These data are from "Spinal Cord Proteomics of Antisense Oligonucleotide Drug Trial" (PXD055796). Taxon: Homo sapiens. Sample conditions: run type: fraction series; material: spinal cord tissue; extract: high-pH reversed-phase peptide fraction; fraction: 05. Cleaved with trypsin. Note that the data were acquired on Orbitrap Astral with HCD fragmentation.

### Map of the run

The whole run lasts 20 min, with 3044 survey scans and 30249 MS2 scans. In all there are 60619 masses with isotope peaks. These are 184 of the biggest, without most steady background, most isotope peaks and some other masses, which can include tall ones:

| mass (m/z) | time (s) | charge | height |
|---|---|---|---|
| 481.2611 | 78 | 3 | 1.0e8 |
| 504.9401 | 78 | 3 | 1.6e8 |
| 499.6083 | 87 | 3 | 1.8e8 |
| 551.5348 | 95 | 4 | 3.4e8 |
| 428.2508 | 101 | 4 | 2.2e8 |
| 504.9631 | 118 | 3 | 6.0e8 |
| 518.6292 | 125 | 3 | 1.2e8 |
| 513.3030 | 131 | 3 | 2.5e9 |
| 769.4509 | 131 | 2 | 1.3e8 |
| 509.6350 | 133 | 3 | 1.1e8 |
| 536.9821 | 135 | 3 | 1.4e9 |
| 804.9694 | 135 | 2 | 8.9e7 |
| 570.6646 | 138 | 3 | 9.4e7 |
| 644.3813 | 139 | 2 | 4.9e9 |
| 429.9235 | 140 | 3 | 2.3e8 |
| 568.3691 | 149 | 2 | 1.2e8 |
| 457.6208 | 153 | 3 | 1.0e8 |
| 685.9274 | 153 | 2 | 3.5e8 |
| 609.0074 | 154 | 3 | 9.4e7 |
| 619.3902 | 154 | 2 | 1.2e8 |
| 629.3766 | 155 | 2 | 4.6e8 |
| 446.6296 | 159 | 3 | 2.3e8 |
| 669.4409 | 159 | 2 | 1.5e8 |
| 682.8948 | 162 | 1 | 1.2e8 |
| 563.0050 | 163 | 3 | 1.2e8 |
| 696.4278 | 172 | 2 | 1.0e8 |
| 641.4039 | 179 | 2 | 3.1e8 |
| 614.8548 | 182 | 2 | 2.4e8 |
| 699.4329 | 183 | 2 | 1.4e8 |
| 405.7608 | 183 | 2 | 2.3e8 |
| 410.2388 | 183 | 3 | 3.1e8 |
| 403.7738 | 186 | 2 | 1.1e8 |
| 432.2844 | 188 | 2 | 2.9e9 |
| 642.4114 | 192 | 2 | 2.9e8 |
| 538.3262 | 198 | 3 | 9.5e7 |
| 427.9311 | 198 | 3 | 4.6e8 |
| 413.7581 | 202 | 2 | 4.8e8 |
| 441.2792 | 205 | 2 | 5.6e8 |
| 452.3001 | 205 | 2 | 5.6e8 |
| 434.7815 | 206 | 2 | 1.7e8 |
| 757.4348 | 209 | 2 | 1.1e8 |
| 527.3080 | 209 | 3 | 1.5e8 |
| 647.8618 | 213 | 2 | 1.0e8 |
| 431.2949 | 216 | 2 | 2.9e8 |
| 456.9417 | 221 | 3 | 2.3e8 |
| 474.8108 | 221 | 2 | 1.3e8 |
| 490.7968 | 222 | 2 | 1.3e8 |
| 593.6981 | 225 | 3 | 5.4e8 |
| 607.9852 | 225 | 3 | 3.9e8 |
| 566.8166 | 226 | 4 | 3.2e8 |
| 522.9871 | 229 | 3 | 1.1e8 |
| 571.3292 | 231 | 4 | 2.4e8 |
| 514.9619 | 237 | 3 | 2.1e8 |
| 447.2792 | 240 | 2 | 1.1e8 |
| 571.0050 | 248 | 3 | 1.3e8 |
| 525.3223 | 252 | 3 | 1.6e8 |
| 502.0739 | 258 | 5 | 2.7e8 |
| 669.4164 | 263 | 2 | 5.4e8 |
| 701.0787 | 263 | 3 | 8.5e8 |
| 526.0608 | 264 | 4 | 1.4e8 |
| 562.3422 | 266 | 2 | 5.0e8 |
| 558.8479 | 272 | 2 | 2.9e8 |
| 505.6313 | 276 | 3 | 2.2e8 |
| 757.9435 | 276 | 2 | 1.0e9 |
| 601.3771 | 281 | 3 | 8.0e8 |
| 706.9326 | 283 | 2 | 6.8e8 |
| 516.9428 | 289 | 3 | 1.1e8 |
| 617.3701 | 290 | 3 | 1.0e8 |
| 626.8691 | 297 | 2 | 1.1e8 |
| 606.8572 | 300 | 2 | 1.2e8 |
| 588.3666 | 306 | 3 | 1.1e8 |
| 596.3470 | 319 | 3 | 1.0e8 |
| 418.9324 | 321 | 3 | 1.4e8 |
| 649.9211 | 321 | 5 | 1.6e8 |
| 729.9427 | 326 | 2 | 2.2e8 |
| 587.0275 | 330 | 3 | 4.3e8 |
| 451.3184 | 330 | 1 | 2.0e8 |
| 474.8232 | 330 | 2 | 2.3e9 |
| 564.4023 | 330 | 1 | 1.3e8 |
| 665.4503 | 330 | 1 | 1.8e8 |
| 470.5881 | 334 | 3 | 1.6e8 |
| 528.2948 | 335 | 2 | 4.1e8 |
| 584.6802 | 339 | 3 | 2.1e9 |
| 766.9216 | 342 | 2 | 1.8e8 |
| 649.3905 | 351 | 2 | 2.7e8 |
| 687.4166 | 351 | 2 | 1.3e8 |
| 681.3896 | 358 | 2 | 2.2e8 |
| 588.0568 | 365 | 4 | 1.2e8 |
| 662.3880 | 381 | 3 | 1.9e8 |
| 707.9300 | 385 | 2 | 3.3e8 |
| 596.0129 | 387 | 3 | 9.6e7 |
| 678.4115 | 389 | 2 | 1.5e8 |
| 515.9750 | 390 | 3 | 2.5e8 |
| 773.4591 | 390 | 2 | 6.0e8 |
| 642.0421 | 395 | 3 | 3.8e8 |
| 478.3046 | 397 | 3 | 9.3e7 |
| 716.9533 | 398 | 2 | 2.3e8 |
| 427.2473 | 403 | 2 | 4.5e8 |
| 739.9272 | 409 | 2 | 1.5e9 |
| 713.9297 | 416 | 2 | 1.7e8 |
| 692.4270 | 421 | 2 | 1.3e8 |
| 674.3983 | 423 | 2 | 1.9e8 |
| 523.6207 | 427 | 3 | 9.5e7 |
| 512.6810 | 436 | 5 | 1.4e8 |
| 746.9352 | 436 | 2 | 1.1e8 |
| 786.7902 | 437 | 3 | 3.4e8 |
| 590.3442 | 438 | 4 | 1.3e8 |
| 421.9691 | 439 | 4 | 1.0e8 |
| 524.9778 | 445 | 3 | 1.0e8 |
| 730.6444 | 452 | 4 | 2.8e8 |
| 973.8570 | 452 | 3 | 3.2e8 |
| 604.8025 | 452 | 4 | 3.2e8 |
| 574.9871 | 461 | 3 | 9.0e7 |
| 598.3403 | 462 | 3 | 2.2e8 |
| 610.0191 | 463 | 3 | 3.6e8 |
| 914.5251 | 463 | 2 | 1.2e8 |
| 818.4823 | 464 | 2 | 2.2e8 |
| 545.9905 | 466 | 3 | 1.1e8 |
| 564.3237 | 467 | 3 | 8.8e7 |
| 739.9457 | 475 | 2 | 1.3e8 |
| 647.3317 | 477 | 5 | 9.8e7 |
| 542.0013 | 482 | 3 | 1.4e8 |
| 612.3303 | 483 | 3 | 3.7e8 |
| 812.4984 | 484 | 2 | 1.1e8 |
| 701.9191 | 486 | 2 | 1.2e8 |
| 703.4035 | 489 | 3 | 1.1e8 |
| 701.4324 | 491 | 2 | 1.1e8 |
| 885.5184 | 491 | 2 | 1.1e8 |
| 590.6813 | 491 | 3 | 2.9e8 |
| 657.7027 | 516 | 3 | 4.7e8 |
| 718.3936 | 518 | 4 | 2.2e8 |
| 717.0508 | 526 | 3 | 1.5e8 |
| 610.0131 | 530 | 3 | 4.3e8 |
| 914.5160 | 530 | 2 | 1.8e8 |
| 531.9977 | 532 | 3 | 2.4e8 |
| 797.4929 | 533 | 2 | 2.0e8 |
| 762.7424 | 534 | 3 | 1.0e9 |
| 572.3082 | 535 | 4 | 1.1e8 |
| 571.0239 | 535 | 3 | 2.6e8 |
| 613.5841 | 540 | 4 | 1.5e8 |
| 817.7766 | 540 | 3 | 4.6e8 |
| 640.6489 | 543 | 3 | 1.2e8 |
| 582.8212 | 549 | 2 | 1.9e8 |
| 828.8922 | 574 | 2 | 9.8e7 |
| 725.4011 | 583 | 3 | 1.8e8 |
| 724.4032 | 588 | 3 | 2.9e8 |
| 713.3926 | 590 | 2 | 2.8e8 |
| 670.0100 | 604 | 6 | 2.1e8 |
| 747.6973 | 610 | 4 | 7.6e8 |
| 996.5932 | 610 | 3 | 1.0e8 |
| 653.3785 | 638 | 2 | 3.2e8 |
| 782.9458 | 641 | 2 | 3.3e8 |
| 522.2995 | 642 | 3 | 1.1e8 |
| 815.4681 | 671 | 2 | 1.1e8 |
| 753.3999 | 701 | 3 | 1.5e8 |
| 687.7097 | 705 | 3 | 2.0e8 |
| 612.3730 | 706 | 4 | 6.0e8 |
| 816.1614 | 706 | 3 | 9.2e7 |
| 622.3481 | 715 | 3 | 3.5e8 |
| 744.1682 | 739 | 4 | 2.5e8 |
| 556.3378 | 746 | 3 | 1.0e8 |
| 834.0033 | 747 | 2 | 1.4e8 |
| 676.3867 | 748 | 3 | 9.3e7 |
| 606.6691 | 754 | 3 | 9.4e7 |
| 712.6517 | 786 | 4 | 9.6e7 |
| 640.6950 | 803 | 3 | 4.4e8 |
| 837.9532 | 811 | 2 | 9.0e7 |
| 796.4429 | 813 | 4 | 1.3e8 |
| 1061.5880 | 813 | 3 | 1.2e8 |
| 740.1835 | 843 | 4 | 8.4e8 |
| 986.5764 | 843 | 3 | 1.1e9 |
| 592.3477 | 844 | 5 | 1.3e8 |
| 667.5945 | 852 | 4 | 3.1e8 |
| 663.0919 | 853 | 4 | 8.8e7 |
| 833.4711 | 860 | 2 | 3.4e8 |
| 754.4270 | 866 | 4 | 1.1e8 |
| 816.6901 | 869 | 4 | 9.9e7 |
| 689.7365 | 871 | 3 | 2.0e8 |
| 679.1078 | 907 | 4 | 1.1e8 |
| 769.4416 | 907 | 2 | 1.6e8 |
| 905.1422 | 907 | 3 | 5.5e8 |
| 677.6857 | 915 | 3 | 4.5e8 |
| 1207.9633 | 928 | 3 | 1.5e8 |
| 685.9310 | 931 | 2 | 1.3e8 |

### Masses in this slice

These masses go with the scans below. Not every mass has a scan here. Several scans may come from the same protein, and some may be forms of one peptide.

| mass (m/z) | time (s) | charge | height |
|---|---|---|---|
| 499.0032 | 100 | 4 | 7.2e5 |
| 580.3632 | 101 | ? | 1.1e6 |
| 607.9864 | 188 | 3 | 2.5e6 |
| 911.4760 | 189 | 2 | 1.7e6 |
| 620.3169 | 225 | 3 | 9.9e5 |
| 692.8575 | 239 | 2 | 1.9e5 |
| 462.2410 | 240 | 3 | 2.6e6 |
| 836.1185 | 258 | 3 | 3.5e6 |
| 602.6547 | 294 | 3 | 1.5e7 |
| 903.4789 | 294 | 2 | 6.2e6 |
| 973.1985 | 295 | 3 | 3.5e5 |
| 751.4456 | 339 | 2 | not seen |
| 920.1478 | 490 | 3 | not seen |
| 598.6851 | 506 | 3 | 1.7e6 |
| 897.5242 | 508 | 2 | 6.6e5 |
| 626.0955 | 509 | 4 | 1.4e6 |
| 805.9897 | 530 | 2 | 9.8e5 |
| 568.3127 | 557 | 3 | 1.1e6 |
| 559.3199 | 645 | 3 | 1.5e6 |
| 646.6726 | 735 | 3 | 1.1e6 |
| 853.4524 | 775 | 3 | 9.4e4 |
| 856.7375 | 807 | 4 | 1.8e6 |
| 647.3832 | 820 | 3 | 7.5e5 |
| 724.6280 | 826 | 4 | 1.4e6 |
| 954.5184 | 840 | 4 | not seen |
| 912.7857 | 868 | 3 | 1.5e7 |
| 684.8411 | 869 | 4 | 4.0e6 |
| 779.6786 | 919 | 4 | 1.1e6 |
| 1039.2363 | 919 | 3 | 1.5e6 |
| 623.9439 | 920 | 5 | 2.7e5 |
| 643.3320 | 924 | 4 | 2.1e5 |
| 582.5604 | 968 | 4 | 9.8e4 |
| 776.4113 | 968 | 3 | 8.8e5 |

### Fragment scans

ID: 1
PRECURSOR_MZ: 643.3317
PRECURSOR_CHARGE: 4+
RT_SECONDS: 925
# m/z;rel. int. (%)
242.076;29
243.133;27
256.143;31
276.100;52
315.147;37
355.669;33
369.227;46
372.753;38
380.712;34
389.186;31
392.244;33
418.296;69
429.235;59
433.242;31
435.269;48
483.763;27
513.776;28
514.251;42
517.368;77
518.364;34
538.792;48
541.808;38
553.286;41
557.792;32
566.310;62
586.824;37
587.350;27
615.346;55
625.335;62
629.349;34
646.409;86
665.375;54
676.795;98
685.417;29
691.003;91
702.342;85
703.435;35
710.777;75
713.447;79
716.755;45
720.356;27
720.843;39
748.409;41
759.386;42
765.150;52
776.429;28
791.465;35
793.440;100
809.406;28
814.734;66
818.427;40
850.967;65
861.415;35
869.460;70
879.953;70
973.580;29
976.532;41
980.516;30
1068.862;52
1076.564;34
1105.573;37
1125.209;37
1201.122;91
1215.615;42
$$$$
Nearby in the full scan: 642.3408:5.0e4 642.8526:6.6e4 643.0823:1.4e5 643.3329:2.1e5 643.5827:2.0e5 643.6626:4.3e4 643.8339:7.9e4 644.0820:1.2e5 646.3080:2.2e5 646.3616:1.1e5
Proposed sequence: (tmtpro)-IVEGSDAEIGMSPWQVMLFR picked at isotope +1 (99%)
Protein: Prothrombin (F2, P00734)
What each peak is: {"y(6)": 793.44, "b(3)": 646.41, "b(2)": 517.37, "b(1)": 418.30, "y(4)": 566.31, "y(5)": 665.38, "GMS internal": 276.10, "y(8)^2": 538.79, "y(3)": 435.27, "b(7)": 976.53, "b(8)": 1105.57, "b(4)": 703.44, "y(8)": 1076.56, "IGMS internal": 389.19, "b(4)-H2O": 685.42}

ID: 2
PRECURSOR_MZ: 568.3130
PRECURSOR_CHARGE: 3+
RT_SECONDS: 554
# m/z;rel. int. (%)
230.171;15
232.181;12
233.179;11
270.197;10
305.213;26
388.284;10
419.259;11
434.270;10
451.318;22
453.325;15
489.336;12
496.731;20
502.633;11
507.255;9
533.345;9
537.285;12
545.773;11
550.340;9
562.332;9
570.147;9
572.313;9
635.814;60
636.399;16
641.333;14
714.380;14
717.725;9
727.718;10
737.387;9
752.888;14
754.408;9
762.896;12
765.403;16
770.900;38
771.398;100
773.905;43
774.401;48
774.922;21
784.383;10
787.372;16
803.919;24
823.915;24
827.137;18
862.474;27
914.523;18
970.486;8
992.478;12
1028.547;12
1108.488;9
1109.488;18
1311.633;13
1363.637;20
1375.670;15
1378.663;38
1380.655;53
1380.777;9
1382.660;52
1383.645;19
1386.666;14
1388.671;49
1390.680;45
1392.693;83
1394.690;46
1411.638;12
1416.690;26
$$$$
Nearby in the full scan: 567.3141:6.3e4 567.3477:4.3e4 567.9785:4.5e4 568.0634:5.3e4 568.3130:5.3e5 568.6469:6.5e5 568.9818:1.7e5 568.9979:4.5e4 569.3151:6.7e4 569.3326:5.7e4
Proposed sequence: no confident match

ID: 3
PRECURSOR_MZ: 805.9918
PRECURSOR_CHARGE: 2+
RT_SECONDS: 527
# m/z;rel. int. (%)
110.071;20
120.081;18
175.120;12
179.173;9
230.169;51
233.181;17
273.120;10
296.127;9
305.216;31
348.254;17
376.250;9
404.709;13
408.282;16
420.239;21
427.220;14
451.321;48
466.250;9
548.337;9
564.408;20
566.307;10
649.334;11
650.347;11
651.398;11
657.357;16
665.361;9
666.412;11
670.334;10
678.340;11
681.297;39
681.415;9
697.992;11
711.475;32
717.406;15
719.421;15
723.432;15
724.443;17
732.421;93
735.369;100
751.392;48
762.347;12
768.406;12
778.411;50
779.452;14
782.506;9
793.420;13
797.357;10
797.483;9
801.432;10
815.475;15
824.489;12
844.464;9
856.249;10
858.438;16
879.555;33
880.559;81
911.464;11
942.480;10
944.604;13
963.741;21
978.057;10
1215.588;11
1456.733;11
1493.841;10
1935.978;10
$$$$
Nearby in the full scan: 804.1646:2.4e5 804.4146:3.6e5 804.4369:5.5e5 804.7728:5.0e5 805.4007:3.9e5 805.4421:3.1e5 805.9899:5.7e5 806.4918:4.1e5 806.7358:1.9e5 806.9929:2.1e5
Proposed sequence: (tmtpro)-AQLDPAFIK(tmtpro) (99%)
Protein: 3-mercaptopyruvate sulfurtransferase (MPST, P25325)
What each peak is: {"b(4)": 732.42, "y(1)": 451.32, "y(5)": 879.56, "y(3)": 711.48, "tag ion": 305.22, "y(2)": 564.41, "immonium F": 120.08, "a(1)": 348.25, "parent-NH3^2": 797.48, "y(4)": 782.51, "b(1)": 376.25}

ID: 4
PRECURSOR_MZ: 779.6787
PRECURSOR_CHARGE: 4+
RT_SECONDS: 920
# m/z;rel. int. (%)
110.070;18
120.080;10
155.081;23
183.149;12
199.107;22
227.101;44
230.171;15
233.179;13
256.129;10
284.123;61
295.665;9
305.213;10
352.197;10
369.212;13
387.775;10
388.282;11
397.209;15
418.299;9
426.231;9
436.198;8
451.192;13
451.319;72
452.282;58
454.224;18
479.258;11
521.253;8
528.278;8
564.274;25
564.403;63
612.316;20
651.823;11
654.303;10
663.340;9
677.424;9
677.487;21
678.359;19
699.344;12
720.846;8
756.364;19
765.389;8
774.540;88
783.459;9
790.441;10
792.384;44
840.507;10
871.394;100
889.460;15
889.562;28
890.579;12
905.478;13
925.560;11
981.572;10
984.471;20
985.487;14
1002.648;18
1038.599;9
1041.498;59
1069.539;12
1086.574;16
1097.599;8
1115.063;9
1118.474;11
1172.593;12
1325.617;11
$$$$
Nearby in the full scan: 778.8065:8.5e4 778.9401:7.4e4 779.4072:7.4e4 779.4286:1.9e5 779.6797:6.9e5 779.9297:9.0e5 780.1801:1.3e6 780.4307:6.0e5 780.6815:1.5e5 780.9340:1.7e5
Proposed sequence: (tmtpro)-FC(cam)SGDLGPEGILPDTHLLDPLLK(tmtpro) (99%)
Protein: Long-chain fatty acid transport protein 1 (SLC27A1, Q6PCB7)
What each peak is: {"b(5)": 871.39, "y(4)": 774.54, "y(1)": 451.32, "y(2)": 564.40, "GPE internal": 284.12, "b(7)": 1041.50, "b(1)": 452.28, "PE internal": 227.10, "y(5)": 889.56, "PDTHL internal": 564.27, "GP internal": 155.08, "PE-CO internal": 199.11, "y(3)": 677.49, "b(6)": 984.47, "b(2)": 612.32, "b(4)": 756.36, "immonium H": 110.07, "y(6)": 1002.65, "LGPE internal": 397.21, "PDTH internal": 451.19, "b(3)": 699.34, "HLLD internal": 479.26, "THL internal": 352.20, "immonium F": 120.08, "tag ion": 305.21, "y(4)^2": 387.78, "y(9)^2": 677.42, "y(11)^2": 783.46}

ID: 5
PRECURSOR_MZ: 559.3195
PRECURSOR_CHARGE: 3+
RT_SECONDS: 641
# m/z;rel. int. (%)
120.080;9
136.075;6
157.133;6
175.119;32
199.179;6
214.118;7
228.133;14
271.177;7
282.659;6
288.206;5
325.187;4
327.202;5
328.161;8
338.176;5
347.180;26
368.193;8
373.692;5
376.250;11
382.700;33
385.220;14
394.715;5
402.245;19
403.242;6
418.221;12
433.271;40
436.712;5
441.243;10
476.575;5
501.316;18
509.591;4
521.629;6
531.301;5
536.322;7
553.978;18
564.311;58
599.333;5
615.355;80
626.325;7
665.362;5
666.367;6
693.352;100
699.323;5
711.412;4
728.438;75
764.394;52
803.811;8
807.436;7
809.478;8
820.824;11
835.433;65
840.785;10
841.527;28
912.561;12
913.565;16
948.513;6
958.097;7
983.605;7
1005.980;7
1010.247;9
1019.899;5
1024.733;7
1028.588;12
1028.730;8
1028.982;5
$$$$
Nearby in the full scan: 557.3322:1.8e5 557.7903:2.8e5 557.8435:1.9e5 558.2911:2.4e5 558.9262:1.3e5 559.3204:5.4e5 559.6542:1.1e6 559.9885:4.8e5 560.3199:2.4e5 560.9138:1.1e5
Proposed sequence: (tmtpro)-AGMEAALLNVNLR (99%)
Protein: Long-chain fatty acid transport protein 1 (SLC27A1, Q6PCB7)
What each peak is: {"b(4)": 693.35, "y(5)": 615.36, "y(6)": 728.44, "b(6)": 835.43, "b(3)": 564.31, "b(5)": 764.39, "b(2)": 433.27, "y(1)": 175.12, "y(7)": 841.53, "y(3)": 402.25, "y(4)": 501.32, "LN internal": 228.13, "y(3)-NH3": 385.22, "y(8)": 912.56, "b(1)": 376.25, "LNVN internal": 441.24, "NVN internal": 328.16, "a(3)": 536.32, "y(9)": 983.61, "a(6)": 807.44, "NV internal": 214.12, "y(2)-NH3": 271.18, "b(7)": 948.51, "a(4)": 665.36, "LNV internal": 327.20, "y(2)": 288.21, "y(6)-NH3": 711.41}

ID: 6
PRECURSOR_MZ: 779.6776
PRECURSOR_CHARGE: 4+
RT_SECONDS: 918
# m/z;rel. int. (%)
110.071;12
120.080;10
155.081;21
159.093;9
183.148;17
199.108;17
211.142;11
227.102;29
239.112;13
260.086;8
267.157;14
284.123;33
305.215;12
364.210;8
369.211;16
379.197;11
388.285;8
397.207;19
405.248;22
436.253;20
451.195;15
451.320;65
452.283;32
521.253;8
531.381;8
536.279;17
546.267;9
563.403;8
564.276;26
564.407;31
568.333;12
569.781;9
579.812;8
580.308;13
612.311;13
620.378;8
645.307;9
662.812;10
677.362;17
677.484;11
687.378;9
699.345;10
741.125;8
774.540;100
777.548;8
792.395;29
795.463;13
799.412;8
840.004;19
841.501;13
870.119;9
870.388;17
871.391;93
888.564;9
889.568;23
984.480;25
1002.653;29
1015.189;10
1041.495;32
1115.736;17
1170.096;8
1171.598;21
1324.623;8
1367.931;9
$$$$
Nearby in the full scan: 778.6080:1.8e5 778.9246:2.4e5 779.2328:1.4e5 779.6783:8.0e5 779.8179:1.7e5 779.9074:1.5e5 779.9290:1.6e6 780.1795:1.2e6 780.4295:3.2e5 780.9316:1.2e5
Same precursor as scan 4 and at about the same time. Shared peaks include that scan's b(6), b(7), y(1), y(2), y(3), y(4), y(5) and y(6).
Proposed sequence: (tmtpro)-FC(cam)SGDLGPEGILPDTHLLDPLLK(tmtpro) (99%)
Protein: Long-chain fatty acid transport protein 1 (SLC27A1, Q6PCB7)
What each peak is: {"y(4)": 774.54, "b(5)": 871.39, "y(1)": 451.32, "GPE internal": 284.12, "b(7)": 1041.50, "b(1)": 452.28, "y(2)": 564.41, "PE internal": 227.10, "y(6)": 1002.65, "PDTHL internal": 564.28, "b(6)": 984.48, "y(5)": 889.57, "b(19)^2": 1171.60, "GP internal": 155.08, "LGPE internal": 397.21, "y(12)^2": 840.00, "LP-CO internal": 183.15, "PE-CO internal": 199.11, "PDTHLL internal": 677.36, "y(7)": 1115.74, "PDTH internal": 451.20, "TH internal": 239.11, "b(2)": 612.31, "tag ion": 305.22, "immonium H": 110.07, "LP internal": 211.14, "y(3)": 677.48, "b(3)": 699.35, "immonium F": 120.08, "b(10)": 1324.62, "SGD internal": 260.09}

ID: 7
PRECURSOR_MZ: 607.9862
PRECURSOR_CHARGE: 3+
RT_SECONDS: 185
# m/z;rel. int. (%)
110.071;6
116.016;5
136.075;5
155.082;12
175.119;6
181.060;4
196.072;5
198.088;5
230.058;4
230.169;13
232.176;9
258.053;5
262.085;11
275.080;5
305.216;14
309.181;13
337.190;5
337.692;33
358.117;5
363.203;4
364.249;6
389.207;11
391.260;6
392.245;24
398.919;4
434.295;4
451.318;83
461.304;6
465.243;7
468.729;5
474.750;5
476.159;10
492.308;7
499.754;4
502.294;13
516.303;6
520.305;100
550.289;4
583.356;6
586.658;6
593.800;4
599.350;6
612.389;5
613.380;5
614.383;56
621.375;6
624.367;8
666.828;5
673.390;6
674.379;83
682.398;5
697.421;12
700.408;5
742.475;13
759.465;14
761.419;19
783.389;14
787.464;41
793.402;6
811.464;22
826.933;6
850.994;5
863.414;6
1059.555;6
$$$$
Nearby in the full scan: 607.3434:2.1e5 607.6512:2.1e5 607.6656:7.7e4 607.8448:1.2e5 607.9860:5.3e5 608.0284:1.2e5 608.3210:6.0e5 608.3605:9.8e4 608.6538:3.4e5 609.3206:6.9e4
Proposed sequence: (tmtpro)-SQPGLC(cam)NM(ox)YK(tmtpro) (99%)
Protein: Isoform 3 of Myelin basic protein (MBP, P02686-3)
What each peak is: {"b(2)": 520.31, "b(4)": 674.38, "y(1)": 451.32, "y(2)": 614.38, "b(5)": 787.46, "b(1)": 392.25, "y(4)-CH4SO": 811.46, "y(3)": 761.42, "tag ion": 305.22, "a(5)": 759.47, "b(2)-H2O": 502.29, "PG internal": 155.08, "y(3)-CH4SO": 697.42, "NM(ox) internal": 262.09, "a(2)": 492.31, "b(3)-H2O": 599.35, "a(1)": 364.25, "parent-CH4SO^3": 586.66, "immonium Y": 136.08, "C(cam)N internal": 275.08, "y(1)-NH3": 434.30}

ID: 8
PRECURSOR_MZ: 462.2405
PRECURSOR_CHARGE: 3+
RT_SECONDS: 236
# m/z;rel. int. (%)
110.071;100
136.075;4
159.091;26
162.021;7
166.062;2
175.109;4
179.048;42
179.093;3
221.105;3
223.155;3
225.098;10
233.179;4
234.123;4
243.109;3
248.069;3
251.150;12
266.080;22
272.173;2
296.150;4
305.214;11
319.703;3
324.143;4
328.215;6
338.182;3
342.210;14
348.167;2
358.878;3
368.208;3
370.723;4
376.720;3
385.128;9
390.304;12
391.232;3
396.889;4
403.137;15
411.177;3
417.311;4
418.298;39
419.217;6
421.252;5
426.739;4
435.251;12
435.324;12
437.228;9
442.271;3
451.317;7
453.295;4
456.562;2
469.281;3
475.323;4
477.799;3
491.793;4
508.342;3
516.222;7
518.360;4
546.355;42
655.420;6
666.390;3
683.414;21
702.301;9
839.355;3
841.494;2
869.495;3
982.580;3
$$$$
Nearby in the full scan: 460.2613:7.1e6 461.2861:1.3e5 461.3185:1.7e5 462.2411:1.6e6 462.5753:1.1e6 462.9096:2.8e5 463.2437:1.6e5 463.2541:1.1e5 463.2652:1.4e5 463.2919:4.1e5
Proposed sequence: (tmtpro)-LQHWIHSC(cam) (99%)
Protein: 1-phosphatidylinositol 4,5-bisphosphate phosphodiesterase delta-1 (PLCD1, P51178)
What each peak is: {"immonium H": 110.07, "y(1)": 179.05, "b(2)": 546.36, "b(1)": 418.30, "immonium W": 159.09, "y(2)": 266.08, "b(3)": 683.41, "y(3)": 403.14, "b(3)^2": 342.21, "IH internal": 251.15, "b(4)^2": 435.25, "a(1)": 390.30, "tag ion": 305.21, "HS internal": 225.10, "y(3)-H2O": 385.13, "HWI internal": 437.23, "y(5)": 702.30, "y(4)": 516.22, "a(3)": 655.42, "HW-CO internal": 296.15, "b(5)^2": 491.79, "a(2)": 518.36, "HW internal": 324.14, "b(4)-NH3^2": 426.74, "b(3)-NH3": 666.39, "IHS internal": 338.18, "y(6)-H2O^2": 411.18, "b(4)": 869.50, "IH-CO internal": 223.16, "y(2)-H2O": 248.07, "b(5)": 982.58, "y(6)": 839.36, "a(4)": 841.49, "parent-NH3^3": 456.56}

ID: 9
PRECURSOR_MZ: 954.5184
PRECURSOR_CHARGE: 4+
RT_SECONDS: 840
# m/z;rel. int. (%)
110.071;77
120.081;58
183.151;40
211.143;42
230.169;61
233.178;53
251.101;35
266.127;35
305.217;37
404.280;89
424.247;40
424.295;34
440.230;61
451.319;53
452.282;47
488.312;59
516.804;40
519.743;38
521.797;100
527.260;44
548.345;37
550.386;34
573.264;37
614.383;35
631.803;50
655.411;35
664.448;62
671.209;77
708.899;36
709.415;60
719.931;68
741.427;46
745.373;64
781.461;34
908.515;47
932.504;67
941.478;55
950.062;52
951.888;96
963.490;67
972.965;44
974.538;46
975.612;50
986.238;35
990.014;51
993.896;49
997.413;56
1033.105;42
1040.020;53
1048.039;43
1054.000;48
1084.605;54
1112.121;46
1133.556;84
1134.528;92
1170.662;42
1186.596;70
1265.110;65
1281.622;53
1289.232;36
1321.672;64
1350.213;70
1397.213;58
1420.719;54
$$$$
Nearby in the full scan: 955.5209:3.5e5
Proposed sequence: (tmtpro)-FLVEDYDASSK(tmtpro)N(deam)DFIGQSTIPLNSLK(tmtpro) (75%); (tmtpro)-FLVEDYDASSK(tmtpro)NDFIGQ(deam)STIPLNSLK(tmtpro) (5%)
Protein: 1-phosphatidylinositol 4,5-bisphosphate phosphodiesterase delta-1 (PLCD1, P51178), if the peptide is right
What each peak is for the first candidate: {"b(7)": 1186.60, "b(11)^2": 932.50, "y(6)^2": 488.31, "immonium F": 120.08, "b(20)^2": 1420.72, "y(1)": 451.32, "b(12)^2": 990.01, "y(6)": 975.61, "b(5)": 908.52, "b(1)": 452.28, "tag ion": 305.22}

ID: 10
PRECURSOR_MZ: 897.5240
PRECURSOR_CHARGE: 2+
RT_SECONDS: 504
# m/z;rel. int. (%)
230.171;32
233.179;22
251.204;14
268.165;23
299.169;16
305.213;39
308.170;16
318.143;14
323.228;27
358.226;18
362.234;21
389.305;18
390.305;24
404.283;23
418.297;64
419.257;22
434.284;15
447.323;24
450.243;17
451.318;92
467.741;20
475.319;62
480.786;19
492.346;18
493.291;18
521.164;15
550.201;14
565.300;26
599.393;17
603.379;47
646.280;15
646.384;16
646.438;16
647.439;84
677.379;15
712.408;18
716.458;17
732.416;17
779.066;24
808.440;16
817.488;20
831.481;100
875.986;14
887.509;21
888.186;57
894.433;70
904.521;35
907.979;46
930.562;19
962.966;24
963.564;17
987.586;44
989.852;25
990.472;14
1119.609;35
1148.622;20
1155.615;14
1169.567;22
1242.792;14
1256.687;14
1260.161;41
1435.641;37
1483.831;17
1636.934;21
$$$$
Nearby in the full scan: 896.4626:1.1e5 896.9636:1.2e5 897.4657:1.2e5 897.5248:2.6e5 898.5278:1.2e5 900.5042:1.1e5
Proposed sequence: (tmtpro)-GLQIDVGC(cam)PVK(tmtpro) (99%)
Protein: Ubiquitin carboxyl-terminal hydrolase CYLD (CYLD, Q9NQC7)
What each peak is: {"b(5)": 831.48, "y(1)": 451.32, "y(3)": 647.44, "b(2)": 475.32, "b(3)": 603.38, "b(7)": 987.59, "tag ion": 305.21, "a(2)": 447.32, "b(1)": 362.23, "b(6)": 930.56, "y(6)": 963.56, "b(4)": 716.46}

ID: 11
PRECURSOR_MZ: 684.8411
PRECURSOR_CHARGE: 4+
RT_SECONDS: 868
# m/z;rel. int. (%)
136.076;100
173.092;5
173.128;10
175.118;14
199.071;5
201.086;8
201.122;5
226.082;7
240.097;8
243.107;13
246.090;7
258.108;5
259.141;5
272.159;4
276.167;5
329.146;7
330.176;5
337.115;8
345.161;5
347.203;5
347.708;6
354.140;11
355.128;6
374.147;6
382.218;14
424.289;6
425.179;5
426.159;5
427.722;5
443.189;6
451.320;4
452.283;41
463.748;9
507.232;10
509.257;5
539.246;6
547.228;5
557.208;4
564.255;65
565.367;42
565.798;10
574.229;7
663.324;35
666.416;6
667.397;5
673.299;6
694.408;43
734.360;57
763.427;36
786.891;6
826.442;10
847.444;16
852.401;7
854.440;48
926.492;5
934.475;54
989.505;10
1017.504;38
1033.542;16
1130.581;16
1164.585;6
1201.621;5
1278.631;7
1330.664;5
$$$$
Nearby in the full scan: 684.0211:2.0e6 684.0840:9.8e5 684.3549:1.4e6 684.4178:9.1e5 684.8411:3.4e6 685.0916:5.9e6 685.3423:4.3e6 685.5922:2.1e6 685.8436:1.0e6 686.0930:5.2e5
Proposed sequence: (tmtpro)-FIEC(cam)YIAEQNMVSIAVGC(cam)ATR (99%)
Protein: Transketolase (TKT, P29401)
What each peak is: {"immonium Y": 136.08, "y(5)": 564.26, "y(7)": 734.36, "y(9)": 934.48, "b(4)": 854.44, "b(3)": 694.41, "b(2)": 565.37, "b(1)": 452.28, "b(5)": 1017.50, "y(6)": 663.32, "y(10)": 1033.54, "b(6)": 1130.58, "y(8)": 847.44, "y(1)": 175.12, "QN internal": 243.11, "SI-CO internal": 173.13, "y(4)": 507.23, "a(5)": 989.51, "a(4)": 826.44, "EQ-H2O internal": 240.10, "AE internal": 201.09, "AEQ internal": 329.15, "y(12)": 1278.63, "NM internal": 246.09, "QNM internal": 374.15, "y(11)": 1164.59, "a(1)": 424.29, "AEQN internal": 443.19, "a(3)": 666.42, "EQ internal": 258.11, "y(3)-NH3": 330.18, "NMV internal": 345.16, "y(2)": 276.17, "y(5)-NH3": 547.23, "y(2)-NH3": 259.14, "b(7)": 1201.62, "y(3)": 347.20, "AT internal": 173.09, "b(8)": 1330.66, "SI internal": 201.12, "SIA internal": 272.16}

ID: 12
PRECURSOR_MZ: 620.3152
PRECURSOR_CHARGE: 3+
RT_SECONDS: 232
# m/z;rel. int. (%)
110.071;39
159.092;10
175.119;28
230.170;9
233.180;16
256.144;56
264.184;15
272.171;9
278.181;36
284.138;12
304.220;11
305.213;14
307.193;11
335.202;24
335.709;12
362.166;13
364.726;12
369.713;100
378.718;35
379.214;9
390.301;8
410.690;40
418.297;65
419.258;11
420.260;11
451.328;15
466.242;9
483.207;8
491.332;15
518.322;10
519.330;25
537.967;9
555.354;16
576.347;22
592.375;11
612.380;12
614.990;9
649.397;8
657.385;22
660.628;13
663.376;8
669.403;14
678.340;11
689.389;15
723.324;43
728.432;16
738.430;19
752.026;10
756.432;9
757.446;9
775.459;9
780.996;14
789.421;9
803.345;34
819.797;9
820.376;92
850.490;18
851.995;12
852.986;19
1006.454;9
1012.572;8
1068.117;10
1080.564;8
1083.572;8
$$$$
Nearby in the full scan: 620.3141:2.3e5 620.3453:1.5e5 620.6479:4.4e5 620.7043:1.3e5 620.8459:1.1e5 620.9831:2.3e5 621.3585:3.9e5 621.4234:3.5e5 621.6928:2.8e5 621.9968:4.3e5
Proposed sequence: (tmtpro)-LHGGSPWPPC(cam)QYR (99%)
Protein: Angiogenin (ANG, P03950)
What each peak is: {"b(5)-H2O^2": 369.71, "y(6)": 820.38, "b(1)": 418.30, "PW-CO internal": 256.14, "y(5)": 723.32, "y(6)^2": 410.69, "immonium H": 110.07, "b(2)^2": 278.18, "b(5)^2": 378.72, "y(6)-NH3": 803.35, "y(1)": 175.12, "b(4)^2": 335.20, "b(5)-H2O": 738.43, "a(5)": 728.43, "b(2)": 555.35, "tag ion": 305.21, "b(4)": 669.40, "y(5)^2": 362.17, "PW internal": 284.14, "b(3)": 612.38, "immonium W": 159.09, "y(3)": 466.24, "y(7)": 1006.45, "b(5)": 756.43, "a(1)": 390.30}

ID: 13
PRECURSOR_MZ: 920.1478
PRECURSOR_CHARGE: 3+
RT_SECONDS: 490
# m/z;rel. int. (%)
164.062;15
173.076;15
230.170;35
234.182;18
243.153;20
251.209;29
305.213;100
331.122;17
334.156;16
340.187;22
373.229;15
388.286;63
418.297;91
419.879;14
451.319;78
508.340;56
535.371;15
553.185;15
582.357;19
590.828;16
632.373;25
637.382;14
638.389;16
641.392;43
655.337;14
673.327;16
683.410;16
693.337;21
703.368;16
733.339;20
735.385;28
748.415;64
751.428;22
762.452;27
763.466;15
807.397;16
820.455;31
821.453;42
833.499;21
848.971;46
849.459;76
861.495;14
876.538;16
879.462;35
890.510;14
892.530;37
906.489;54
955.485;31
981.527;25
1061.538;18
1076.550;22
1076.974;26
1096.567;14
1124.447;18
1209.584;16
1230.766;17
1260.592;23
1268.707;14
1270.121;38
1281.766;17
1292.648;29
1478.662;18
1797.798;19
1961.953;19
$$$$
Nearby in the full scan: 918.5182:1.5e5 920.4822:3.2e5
Proposed sequence: (tmtpro)-ITDNMFC(cam)AGYK(tmtpro)PDEGK(tmtpro) (99%)
Protein: Prothrombin (F2, P00734)
What each peak is: {"tag ion": 305.21, "b(1)": 418.30, "y(1)": 451.32, "y(5)": 849.46, "b(4)": 748.42, "y(2)": 508.34, "y(6)^2": 641.39, "b(5)": 879.46, "b(11)^2": 955.49, "y(4)-NH3": 735.39, "y(6)-H2O^2": 632.37, "y(8)^2": 751.43, "b(13)^2": 1061.54, "y(6)": 1281.77, "TDN internal": 331.12, "NMFC(cam) internal": 553.19, "y(3)": 637.38}

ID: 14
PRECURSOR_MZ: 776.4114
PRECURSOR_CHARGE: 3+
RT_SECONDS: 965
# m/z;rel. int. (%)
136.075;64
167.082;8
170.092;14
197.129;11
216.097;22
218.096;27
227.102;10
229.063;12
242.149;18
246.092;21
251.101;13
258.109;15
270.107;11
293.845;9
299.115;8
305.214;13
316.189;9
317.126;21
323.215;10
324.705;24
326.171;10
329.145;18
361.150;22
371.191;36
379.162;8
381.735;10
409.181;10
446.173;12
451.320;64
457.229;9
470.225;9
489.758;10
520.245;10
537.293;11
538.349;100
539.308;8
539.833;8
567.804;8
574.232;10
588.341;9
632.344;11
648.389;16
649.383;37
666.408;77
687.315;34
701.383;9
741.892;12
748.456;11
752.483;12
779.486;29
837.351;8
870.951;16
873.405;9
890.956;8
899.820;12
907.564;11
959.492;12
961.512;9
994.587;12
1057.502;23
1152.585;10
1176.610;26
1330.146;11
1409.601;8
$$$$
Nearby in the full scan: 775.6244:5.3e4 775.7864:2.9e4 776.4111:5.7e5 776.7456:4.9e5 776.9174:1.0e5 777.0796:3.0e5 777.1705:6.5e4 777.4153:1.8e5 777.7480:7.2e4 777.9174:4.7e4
Proposed sequence: NMAEQIIQEIYSQIQSK(tmtpro) (99%)
Protein: Transketolase (TKT, P29401)
What each peak is: {"y(2)": 538.35, "y(3)": 666.41, "immonium Y": 136.08, "y(1)": 451.32, "y(3)-NH3": 649.38, "EQI internal": 371.19, "b(6)": 687.32, "y(4)": 779.49, "a(2)": 218.10, "y(3)-H2O^2": 324.71, "b(9)": 1057.50, "SQ internal": 216.10, "YSQ-H2O internal": 361.15, "b(3)": 317.13, "b(2)": 246.09, "QI internal": 242.15, "AEQ internal": 329.15, "y(3)-H2O": 648.39, "EQ internal": 258.11, "tag ion": 305.21, "YS internal": 251.10, "b(4)": 446.17, "y(6)": 994.59, "b(2)-NH3": 229.06, "y(5)": 907.56, "b(5)": 574.23, "b(10)-H2O": 1152.59, "y(4)-NH3^2": 381.74, "YSQ internal": 379.16, "b(3)-H2O": 299.12}

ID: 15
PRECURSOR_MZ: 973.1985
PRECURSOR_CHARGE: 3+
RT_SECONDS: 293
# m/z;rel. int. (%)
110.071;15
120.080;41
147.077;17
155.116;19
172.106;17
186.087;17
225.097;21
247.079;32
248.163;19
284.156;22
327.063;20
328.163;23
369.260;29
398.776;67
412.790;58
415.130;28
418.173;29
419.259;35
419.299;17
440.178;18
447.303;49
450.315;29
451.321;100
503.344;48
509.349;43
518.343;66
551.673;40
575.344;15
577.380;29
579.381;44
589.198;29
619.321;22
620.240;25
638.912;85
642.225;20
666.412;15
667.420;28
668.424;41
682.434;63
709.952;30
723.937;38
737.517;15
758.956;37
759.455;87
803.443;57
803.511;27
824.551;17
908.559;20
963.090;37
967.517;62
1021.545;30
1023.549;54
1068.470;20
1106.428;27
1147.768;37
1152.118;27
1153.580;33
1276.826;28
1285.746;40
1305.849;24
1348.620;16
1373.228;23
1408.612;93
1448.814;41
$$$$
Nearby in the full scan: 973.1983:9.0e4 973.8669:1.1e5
Proposed sequence: (tmtpro)-K(tmtpro)SPLIESTANMDNNQSQK(tmtpro) (90%)
Protein: Protein phosphatase 1 regulatory subunit 12A (PPP1R12A, O14974)
What each peak is: {"y(1)": 451.32, "b(9)-H2O^2": 759.46, "b(6)^2": 638.91, "b(7)^2": 682.43, "parent-NH3^3": 967.52, "y(2)": 579.38, "b(8)-H2O^2": 723.94, "b(5)": 1147.77, "b(1)^2": 369.26, "b(6)": 1276.83, "b(2)": 824.55, "y(3)": 666.41, "b(1)": 737.52}

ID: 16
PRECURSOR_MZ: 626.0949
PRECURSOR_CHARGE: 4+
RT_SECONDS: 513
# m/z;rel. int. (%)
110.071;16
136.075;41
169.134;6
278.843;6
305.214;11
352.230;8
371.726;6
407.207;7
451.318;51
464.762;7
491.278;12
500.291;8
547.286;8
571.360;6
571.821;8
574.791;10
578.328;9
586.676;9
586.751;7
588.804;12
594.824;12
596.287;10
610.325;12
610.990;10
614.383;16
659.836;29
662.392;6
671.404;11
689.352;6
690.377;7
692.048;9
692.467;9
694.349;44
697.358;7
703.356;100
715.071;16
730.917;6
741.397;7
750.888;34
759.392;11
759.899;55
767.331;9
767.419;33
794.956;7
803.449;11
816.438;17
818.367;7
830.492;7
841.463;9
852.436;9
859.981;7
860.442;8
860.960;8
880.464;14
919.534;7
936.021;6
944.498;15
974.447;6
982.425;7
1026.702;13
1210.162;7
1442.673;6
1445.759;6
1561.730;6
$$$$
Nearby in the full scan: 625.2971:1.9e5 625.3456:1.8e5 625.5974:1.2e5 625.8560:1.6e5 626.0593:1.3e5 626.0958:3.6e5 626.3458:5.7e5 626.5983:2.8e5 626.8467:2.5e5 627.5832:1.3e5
Proposed sequence: (tmtpro)-C(cam)LPDRETAASLLQAGYK(tmtpro) (99%)
Protein: Prothrombin (F2, P00734)
What each peak is: {"b(10)^2": 703.36, "b(11)^2": 759.90, "y(1)": 451.32, "b(10)-H2O^2": 694.35, "immonium Y": 136.08, "b(11)-H2O^2": 750.89, "b(9)^2": 659.84, "b(12)^2": 816.44, "y(2)": 614.38, "b(15)^2": 944.50, "b(13)^2": 880.46, "b(7)^2": 588.80, "tag ion": 305.21, "y(3)": 671.40, "b(2)": 578.33, "y(4)^2": 371.73}

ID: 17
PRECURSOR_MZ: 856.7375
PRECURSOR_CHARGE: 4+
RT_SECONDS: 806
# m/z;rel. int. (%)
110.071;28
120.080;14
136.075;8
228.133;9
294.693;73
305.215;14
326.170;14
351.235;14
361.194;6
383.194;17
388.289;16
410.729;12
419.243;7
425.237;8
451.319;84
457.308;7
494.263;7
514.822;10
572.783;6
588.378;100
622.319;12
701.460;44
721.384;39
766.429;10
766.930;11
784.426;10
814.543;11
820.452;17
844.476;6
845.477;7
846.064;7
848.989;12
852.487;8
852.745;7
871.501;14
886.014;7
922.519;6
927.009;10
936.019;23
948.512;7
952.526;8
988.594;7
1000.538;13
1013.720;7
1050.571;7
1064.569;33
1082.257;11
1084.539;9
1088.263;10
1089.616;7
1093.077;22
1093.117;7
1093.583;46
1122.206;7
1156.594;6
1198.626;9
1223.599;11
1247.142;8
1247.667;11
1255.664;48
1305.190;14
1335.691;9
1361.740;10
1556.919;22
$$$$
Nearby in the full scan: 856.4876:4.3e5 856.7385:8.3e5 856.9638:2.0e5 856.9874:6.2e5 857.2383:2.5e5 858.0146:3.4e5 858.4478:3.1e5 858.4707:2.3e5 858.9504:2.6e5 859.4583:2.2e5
Proposed sequence: (tmtpro)-GMEVVQLNLSRPIEEQGPLDVIIHK(tmtpro) picked at isotope +1 (99%)
Protein: Inositol-tetrakisphosphate 1-kinase (ITPK1, Q13572)
What each peak is: {"y(2)": 588.38, "y(1)": 451.32, "y(2)^2": 294.69, "b(20)^2": 1255.66, "b(17)^2 13C": 1093.58, "y(3)": 701.46, "b(4)": 721.38, "b(16)^2": 1064.57, "immonium H": 110.07, "b(14)^2": 936.02, "b(17)^2": 1093.08, "b(5)": 820.45, "GPLD internal": 383.19, "y(3)^2": 351.24, "PLD internal": 326.17, "tag ion": 305.22, "b(21)^2": 1305.19, "b(13)^2": 871.50, "b(15)^2": 1000.54, "b(3)": 622.32, "b(11)^2 13C": 766.93, "y(4)": 814.54, "b(14)-H2O^2": 927.01, "b(22)^2": 1361.74, "y(6)^2": 514.82, "b(11)^2": 766.43, "VQ internal": 228.13, "PLDV internal": 425.24, "b(20)-NH3^2": 1247.14, "y(5)^2": 457.31, "b(6)": 948.51}

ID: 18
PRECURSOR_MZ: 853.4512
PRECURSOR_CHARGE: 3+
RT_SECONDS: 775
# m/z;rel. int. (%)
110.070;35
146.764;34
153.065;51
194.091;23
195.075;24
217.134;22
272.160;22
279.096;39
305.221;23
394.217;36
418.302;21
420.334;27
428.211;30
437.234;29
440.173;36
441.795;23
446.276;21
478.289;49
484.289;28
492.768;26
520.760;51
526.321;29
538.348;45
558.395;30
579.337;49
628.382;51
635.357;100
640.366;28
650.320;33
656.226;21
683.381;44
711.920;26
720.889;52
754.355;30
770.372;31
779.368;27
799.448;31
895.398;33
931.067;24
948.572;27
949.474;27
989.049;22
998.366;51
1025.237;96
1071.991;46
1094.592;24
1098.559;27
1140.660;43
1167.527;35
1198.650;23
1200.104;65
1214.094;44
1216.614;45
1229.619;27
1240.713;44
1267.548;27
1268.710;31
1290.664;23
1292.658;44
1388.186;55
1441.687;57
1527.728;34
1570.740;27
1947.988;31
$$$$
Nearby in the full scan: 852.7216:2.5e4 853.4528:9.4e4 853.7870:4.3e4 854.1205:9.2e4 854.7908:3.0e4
Proposed sequence: (tmtpro)-IRPPADWQPPFAVEVDNFR (90%)
Protein: Lysine-specific demethylase 5C (KDM5C, P41229) (or a close relative)
What each peak is: {"a(8)": 1240.71, "b(9)^2": 683.38, "b(7)": 1140.66, "y(5)": 650.32, "b(8)": 1268.71, "y(6)": 779.37, "y(8)": 949.47, "y(11)": 1290.66, "b(1)": 418.30}

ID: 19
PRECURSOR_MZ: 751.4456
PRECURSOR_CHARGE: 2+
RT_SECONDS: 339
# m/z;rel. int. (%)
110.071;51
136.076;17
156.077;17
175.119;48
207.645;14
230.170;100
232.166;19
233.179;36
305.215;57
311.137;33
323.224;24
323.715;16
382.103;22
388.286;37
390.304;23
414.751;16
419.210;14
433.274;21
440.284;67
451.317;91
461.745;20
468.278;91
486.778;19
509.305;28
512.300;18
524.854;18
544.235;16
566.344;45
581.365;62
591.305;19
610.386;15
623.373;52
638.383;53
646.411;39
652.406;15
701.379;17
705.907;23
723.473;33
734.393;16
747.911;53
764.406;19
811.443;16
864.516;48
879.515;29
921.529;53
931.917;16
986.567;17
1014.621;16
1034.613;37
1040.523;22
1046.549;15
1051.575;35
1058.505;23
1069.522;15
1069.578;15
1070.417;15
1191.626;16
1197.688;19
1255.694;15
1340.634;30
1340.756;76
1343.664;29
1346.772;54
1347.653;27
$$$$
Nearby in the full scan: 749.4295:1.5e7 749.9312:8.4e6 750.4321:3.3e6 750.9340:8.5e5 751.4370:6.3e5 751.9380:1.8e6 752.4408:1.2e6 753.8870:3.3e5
Proposed sequence: (tmtpro)-YLGIQGDK(tmtpro) (99%)
Protein: Thioredoxin reductase 3 (TXNRD3, Q86VQ6)
What each peak is: {"y(1)": 451.32, "b(1)": 468.28, "a(1)": 440.28, "b(2)": 581.37, "tag ion": 305.22, "b(3)": 638.38, "y(6)": 921.53, "y(3)": 623.37, "y(5)": 864.52, "y(2)": 566.34, "y(7)": 1034.61, "b(7)": 1051.58, "b(5)": 879.52, "y(7)-NH3^2": 509.31, "immonium Y": 136.08, "y(4)-NH3": 734.39, "a(3)": 610.39}

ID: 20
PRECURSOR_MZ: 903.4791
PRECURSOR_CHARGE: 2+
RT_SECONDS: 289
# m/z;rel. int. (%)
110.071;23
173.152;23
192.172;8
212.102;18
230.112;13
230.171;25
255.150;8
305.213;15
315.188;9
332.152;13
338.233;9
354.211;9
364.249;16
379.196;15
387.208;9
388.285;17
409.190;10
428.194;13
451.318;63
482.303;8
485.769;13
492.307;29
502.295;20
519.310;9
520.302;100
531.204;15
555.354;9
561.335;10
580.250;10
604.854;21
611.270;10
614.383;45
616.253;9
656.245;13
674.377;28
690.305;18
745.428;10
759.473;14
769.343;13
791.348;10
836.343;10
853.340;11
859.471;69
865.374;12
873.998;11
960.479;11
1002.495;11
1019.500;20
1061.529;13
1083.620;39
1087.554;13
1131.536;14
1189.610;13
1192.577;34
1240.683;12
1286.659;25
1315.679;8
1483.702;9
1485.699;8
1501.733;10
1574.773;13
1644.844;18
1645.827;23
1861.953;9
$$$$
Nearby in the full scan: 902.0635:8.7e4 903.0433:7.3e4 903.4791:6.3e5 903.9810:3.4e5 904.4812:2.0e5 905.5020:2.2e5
Compared with scan 7, this peptide measures about 15.99 Da lighter. Recurring here: that scan's b(2), b(4), y(1) and y(2). Shifted by that mass: scan 7's y(3) to 745.43.
Proposed sequence: (tmtpro)-SQPGLC(cam)NMYK(tmtpro) (99%)
Protein: Isoform 3 of Myelin basic protein (MBP, P02686-3)
What each peak is: {"b(2)": 520.30, "y(4)": 859.47, "y(1)": 451.32, "y(2)": 614.38, "b(8)": 1192.58, "a(2)": 492.31, "b(4)": 674.38, "y(8)": 1286.66, "y(5)": 1019.50, "b(2)-H2O": 502.30, "a(1)": 364.25, "tag ion": 305.21, "PGLC(cam) internal": 428.19, "b(7)": 1061.53, "y(7)": 1189.61, "y(3)": 745.43}

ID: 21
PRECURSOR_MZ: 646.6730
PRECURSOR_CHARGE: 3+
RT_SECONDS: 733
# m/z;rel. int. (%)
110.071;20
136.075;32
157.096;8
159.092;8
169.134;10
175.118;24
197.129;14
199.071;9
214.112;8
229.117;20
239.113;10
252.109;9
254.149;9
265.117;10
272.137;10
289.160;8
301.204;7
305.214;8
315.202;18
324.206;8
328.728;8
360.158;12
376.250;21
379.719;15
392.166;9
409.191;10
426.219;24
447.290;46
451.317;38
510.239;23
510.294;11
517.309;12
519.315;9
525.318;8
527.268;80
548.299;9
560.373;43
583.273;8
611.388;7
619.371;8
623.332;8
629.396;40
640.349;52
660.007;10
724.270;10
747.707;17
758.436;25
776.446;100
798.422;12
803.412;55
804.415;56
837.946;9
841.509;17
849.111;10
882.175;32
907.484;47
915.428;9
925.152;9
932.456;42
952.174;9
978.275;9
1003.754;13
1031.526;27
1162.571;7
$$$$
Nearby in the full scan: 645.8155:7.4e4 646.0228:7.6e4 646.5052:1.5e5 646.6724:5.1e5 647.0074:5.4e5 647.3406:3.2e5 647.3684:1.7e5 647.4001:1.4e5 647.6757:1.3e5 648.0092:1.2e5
Proposed sequence: (tmtpro)-AALSEMVEYITHNR (99%)
Protein: Serine/threonine-protein phosphatase 2A 56 kDa regulatory subunit gamma isoform (PPP2R5C, Q13362)
What each peak is: {"b(5)": 776.45, "y(4)": 527.27, "y(6) 13C": 804.42, "y(6)": 803.41, "y(5)": 640.35, "b(6)": 907.48, "b(2)": 447.29, "b(3)": 560.37, "y(7)": 932.46, "b(4)-H2O": 629.40, "immonium Y": 136.08, "y(8)": 1031.53, "b(5)-H2O": 758.44, "y(3)": 426.22, "y(1)": 175.12, "y(4)-NH3": 510.24, "b(1)": 376.25, "immonium H": 110.07, "VE internal": 229.12, "EMV internal": 360.16, "y(2)-NH3": 272.14, "TH internal": 239.11, "y(3)-NH3": 409.19, "y(7)-NH3": 915.43, "HN internal": 252.11, "tag ion": 305.21, "y(5)-NH3": 623.33, "y(2)": 289.16, "y(9)": 1162.57}

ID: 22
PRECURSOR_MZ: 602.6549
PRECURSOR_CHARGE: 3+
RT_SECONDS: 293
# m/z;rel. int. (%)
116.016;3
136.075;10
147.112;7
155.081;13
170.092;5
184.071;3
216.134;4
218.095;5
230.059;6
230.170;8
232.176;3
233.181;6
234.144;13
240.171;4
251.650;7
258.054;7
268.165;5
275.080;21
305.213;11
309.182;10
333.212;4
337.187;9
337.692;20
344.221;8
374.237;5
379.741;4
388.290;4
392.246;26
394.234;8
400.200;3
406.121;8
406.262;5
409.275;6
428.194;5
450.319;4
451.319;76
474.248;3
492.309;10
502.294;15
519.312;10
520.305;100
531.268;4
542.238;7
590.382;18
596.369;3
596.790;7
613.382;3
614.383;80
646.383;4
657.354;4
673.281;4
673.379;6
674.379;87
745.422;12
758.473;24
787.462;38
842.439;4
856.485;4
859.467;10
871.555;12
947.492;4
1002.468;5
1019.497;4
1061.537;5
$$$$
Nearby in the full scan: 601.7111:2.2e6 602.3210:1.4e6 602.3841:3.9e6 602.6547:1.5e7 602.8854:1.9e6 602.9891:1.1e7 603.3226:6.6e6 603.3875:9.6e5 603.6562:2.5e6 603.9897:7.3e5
The same neutral mass as scan 20, at another charge and at about the same time. Shared peaks include that scan's b(2), b(4), b(7), y(1), y(2), y(3), y(4) and y(5).
Proposed sequence: (tmtpro)-SQPGLC(cam)NMYK(tmtpro) (99%)
Protein: Isoform 3 of Myelin basic protein (MBP, P02686-3)
What each peak is: {"b(2)": 520.31, "b(4)": 674.38, "y(2)": 614.38, "y(1)": 451.32, "b(5)": 787.46, "b(1)": 392.25, "C(cam)N internal": 275.08, "b(2)-H2O": 502.29, "PG internal": 155.08, "y(3)": 745.42, "tag ion": 305.21, "immonium Y": 136.08, "a(2)": 492.31, "y(4)": 859.47, "C(cam)NM internal": 406.12, "PGLC(cam)N internal": 542.24, "y(5)-NH3": 1002.47, "b(7)": 1061.54, "PGLC(cam) internal": 428.19, "PGL internal": 268.17, "b(4)-NH3": 657.35, "y(4)-NH3": 842.44, "y(5)": 1019.50, "b(6)": 947.49, "PGLC(cam)NM internal": 673.28, "a(4)": 646.38, "y(2)-H2O": 596.37}

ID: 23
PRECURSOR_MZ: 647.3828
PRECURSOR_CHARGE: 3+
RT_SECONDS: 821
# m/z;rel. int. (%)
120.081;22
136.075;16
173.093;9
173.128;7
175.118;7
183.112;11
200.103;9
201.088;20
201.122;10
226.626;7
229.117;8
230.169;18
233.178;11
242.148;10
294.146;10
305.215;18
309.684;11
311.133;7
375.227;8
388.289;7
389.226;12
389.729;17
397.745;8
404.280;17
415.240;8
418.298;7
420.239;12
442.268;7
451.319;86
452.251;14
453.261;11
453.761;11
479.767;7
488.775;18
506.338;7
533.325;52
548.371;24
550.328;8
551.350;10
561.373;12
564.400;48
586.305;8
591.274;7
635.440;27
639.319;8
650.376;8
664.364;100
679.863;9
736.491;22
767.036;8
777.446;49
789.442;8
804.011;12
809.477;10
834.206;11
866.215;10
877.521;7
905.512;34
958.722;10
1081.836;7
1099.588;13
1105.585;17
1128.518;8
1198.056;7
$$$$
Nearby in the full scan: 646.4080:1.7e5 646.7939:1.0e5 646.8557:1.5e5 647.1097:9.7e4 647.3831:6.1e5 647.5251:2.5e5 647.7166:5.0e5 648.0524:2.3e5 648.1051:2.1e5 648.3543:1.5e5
Proposed sequence: (tmtpro)-IDMLQAEVTALK(tmtpro) (99%)
Protein: Guanine nucleotide exchange factor for Rab-3A (RAB3IL1, Q8TBN0)
What each peak is: {"b(3)": 664.36, "y(1)": 451.32, "b(2)": 533.33, "b(4)": 777.45, "y(2)": 564.40, "b(5)": 905.51, "y(3)": 635.44, "y(4)": 736.49, "AE internal": 201.09, "tag ion": 305.22, "b(7)": 1105.59, "VT-H2O internal": 183.11, "VT internal": 201.12, "LQ internal": 242.15, "TA internal": 173.09, "QA internal": 200.10, "EV internal": 229.12, "VT-CO internal": 173.13, "b(1)": 418.30}

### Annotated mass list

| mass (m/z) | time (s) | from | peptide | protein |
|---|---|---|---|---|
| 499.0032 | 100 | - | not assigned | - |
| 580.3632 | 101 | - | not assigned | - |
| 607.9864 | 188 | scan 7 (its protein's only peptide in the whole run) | (tmtpro)-SQPGLC(cam)NM(ox)YK(tmtpro) | MBP (rests on one peptide) |
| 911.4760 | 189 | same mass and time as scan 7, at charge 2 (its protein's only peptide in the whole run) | (tmtpro)-SQPGLC(cam)NM(ox)YK(tmtpro) | MBP (rests on one peptide) |
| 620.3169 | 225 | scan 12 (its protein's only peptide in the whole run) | (tmtpro)-LHGGSPWPPC(cam)QYR | ANG (rests on one peptide) |
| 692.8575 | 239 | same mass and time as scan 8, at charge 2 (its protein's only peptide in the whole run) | (tmtpro)-LQHWIHSC(cam) | PLCD1 (rests on one peptide) |
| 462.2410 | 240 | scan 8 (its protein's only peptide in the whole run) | (tmtpro)-LQHWIHSC(cam) | PLCD1 (rests on one peptide) |
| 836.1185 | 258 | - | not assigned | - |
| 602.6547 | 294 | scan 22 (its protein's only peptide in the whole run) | (tmtpro)-SQPGLC(cam)NMYK(tmtpro) | MBP (rests on one peptide) |
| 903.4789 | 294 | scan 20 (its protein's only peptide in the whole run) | (tmtpro)-SQPGLC(cam)NMYK(tmtpro) | MBP (rests on one peptide) |
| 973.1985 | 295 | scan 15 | (tmtpro)-K(tmtpro)SPLIESTANMDNNQSQK(tmtpro) | PPP1R12A |
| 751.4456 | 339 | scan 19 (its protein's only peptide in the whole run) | (tmtpro)-YLGIQGDK(tmtpro) | TXNRD3 (rests on one peptide) |
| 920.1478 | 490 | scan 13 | (tmtpro)-ITDNMFC(cam)AGYK(tmtpro)PDEGK(tmtpro) | F2 |
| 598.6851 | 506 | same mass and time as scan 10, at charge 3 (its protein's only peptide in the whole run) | (tmtpro)-GLQIDVGC(cam)PVK(tmtpro) | CYLD (rests on one peptide) |
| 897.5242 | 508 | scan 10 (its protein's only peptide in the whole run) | (tmtpro)-GLQIDVGC(cam)PVK(tmtpro) | CYLD (rests on one peptide) |
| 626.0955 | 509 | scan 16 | (tmtpro)-C(cam)LPDRETAASLLQAGYK(tmtpro) | F2 |
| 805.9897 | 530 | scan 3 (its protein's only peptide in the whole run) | (tmtpro)-AQLDPAFIK(tmtpro) | MPST (rests on one peptide) |
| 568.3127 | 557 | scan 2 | not assigned | - |
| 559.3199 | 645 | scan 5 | (tmtpro)-AGMEAALLNVNLR | SLC27A1 |
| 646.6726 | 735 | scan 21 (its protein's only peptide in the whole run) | (tmtpro)-AALSEMVEYITHNR | PPP2R5C (rests on one peptide) |
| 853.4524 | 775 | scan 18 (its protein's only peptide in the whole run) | (tmtpro)-IRPPADWQPPFAVEVDNFR | KDM5C (or a close relative) (rests on one peptide) |
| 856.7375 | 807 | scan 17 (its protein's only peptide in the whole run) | (tmtpro)-GMEVVQLNLSRPIEEQGPLDVIIHK(tmtpro) picked at isotope +1 | ITPK1 (rests on one peptide) |
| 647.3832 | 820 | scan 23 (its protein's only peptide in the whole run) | (tmtpro)-IDMLQAEVTALK(tmtpro) | RAB3IL1 (rests on one peptide) |
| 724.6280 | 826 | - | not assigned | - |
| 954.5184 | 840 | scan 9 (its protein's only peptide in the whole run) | (tmtpro)-FLVEDYDASSK(tmtpro)N(deam)DFIGQSTIPLNSLK(tmtpro) (uncertain) | PLCD1, if the peptide is right (rests on one peptide) |
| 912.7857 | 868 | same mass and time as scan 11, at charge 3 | (tmtpro)-FIEC(cam)YIAEQNMVSIAVGC(cam)ATR | TKT |
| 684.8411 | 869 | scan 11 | (tmtpro)-FIEC(cam)YIAEQNMVSIAVGC(cam)ATR | TKT |
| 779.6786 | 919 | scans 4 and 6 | (tmtpro)-FC(cam)SGDLGPEGILPDTHLLDPLLK(tmtpro) | SLC27A1 |
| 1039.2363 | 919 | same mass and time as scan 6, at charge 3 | (tmtpro)-FC(cam)SGDLGPEGILPDTHLLDPLLK(tmtpro) | SLC27A1 |
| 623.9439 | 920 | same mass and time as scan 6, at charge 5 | (tmtpro)-FC(cam)SGDLGPEGILPDTHLLDPLLK(tmtpro) | SLC27A1 |
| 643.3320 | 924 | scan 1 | (tmtpro)-IVEGSDAEIGMSPWQVMLFR picked at isotope +1 | F2 |
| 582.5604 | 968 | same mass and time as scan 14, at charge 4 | NMAEQIIQEIYSQIQSK(tmtpro) | TKT |
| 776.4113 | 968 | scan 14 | NMAEQIIQEIYSQIQSK(tmtpro) | TKT |

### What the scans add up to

- Scans 1, 13 and 16: 3 peptides of Prothrombin (F2, P00734). These scans cover residues 364-383, 482-498 and 544-559 of its 622 residues.
- Scans 4, 5 and 6: 2 peptides of Long-chain fatty acid transport protein 1 (SLC27A1, Q6PCB7). These scans cover residues 151-163 and 203-225 of its 646 residues.
- Scans 11 and 14: 2 peptides of Transketolase (TKT, P29401). These scans cover residues 265-281 and 359-379 of its 623 residues.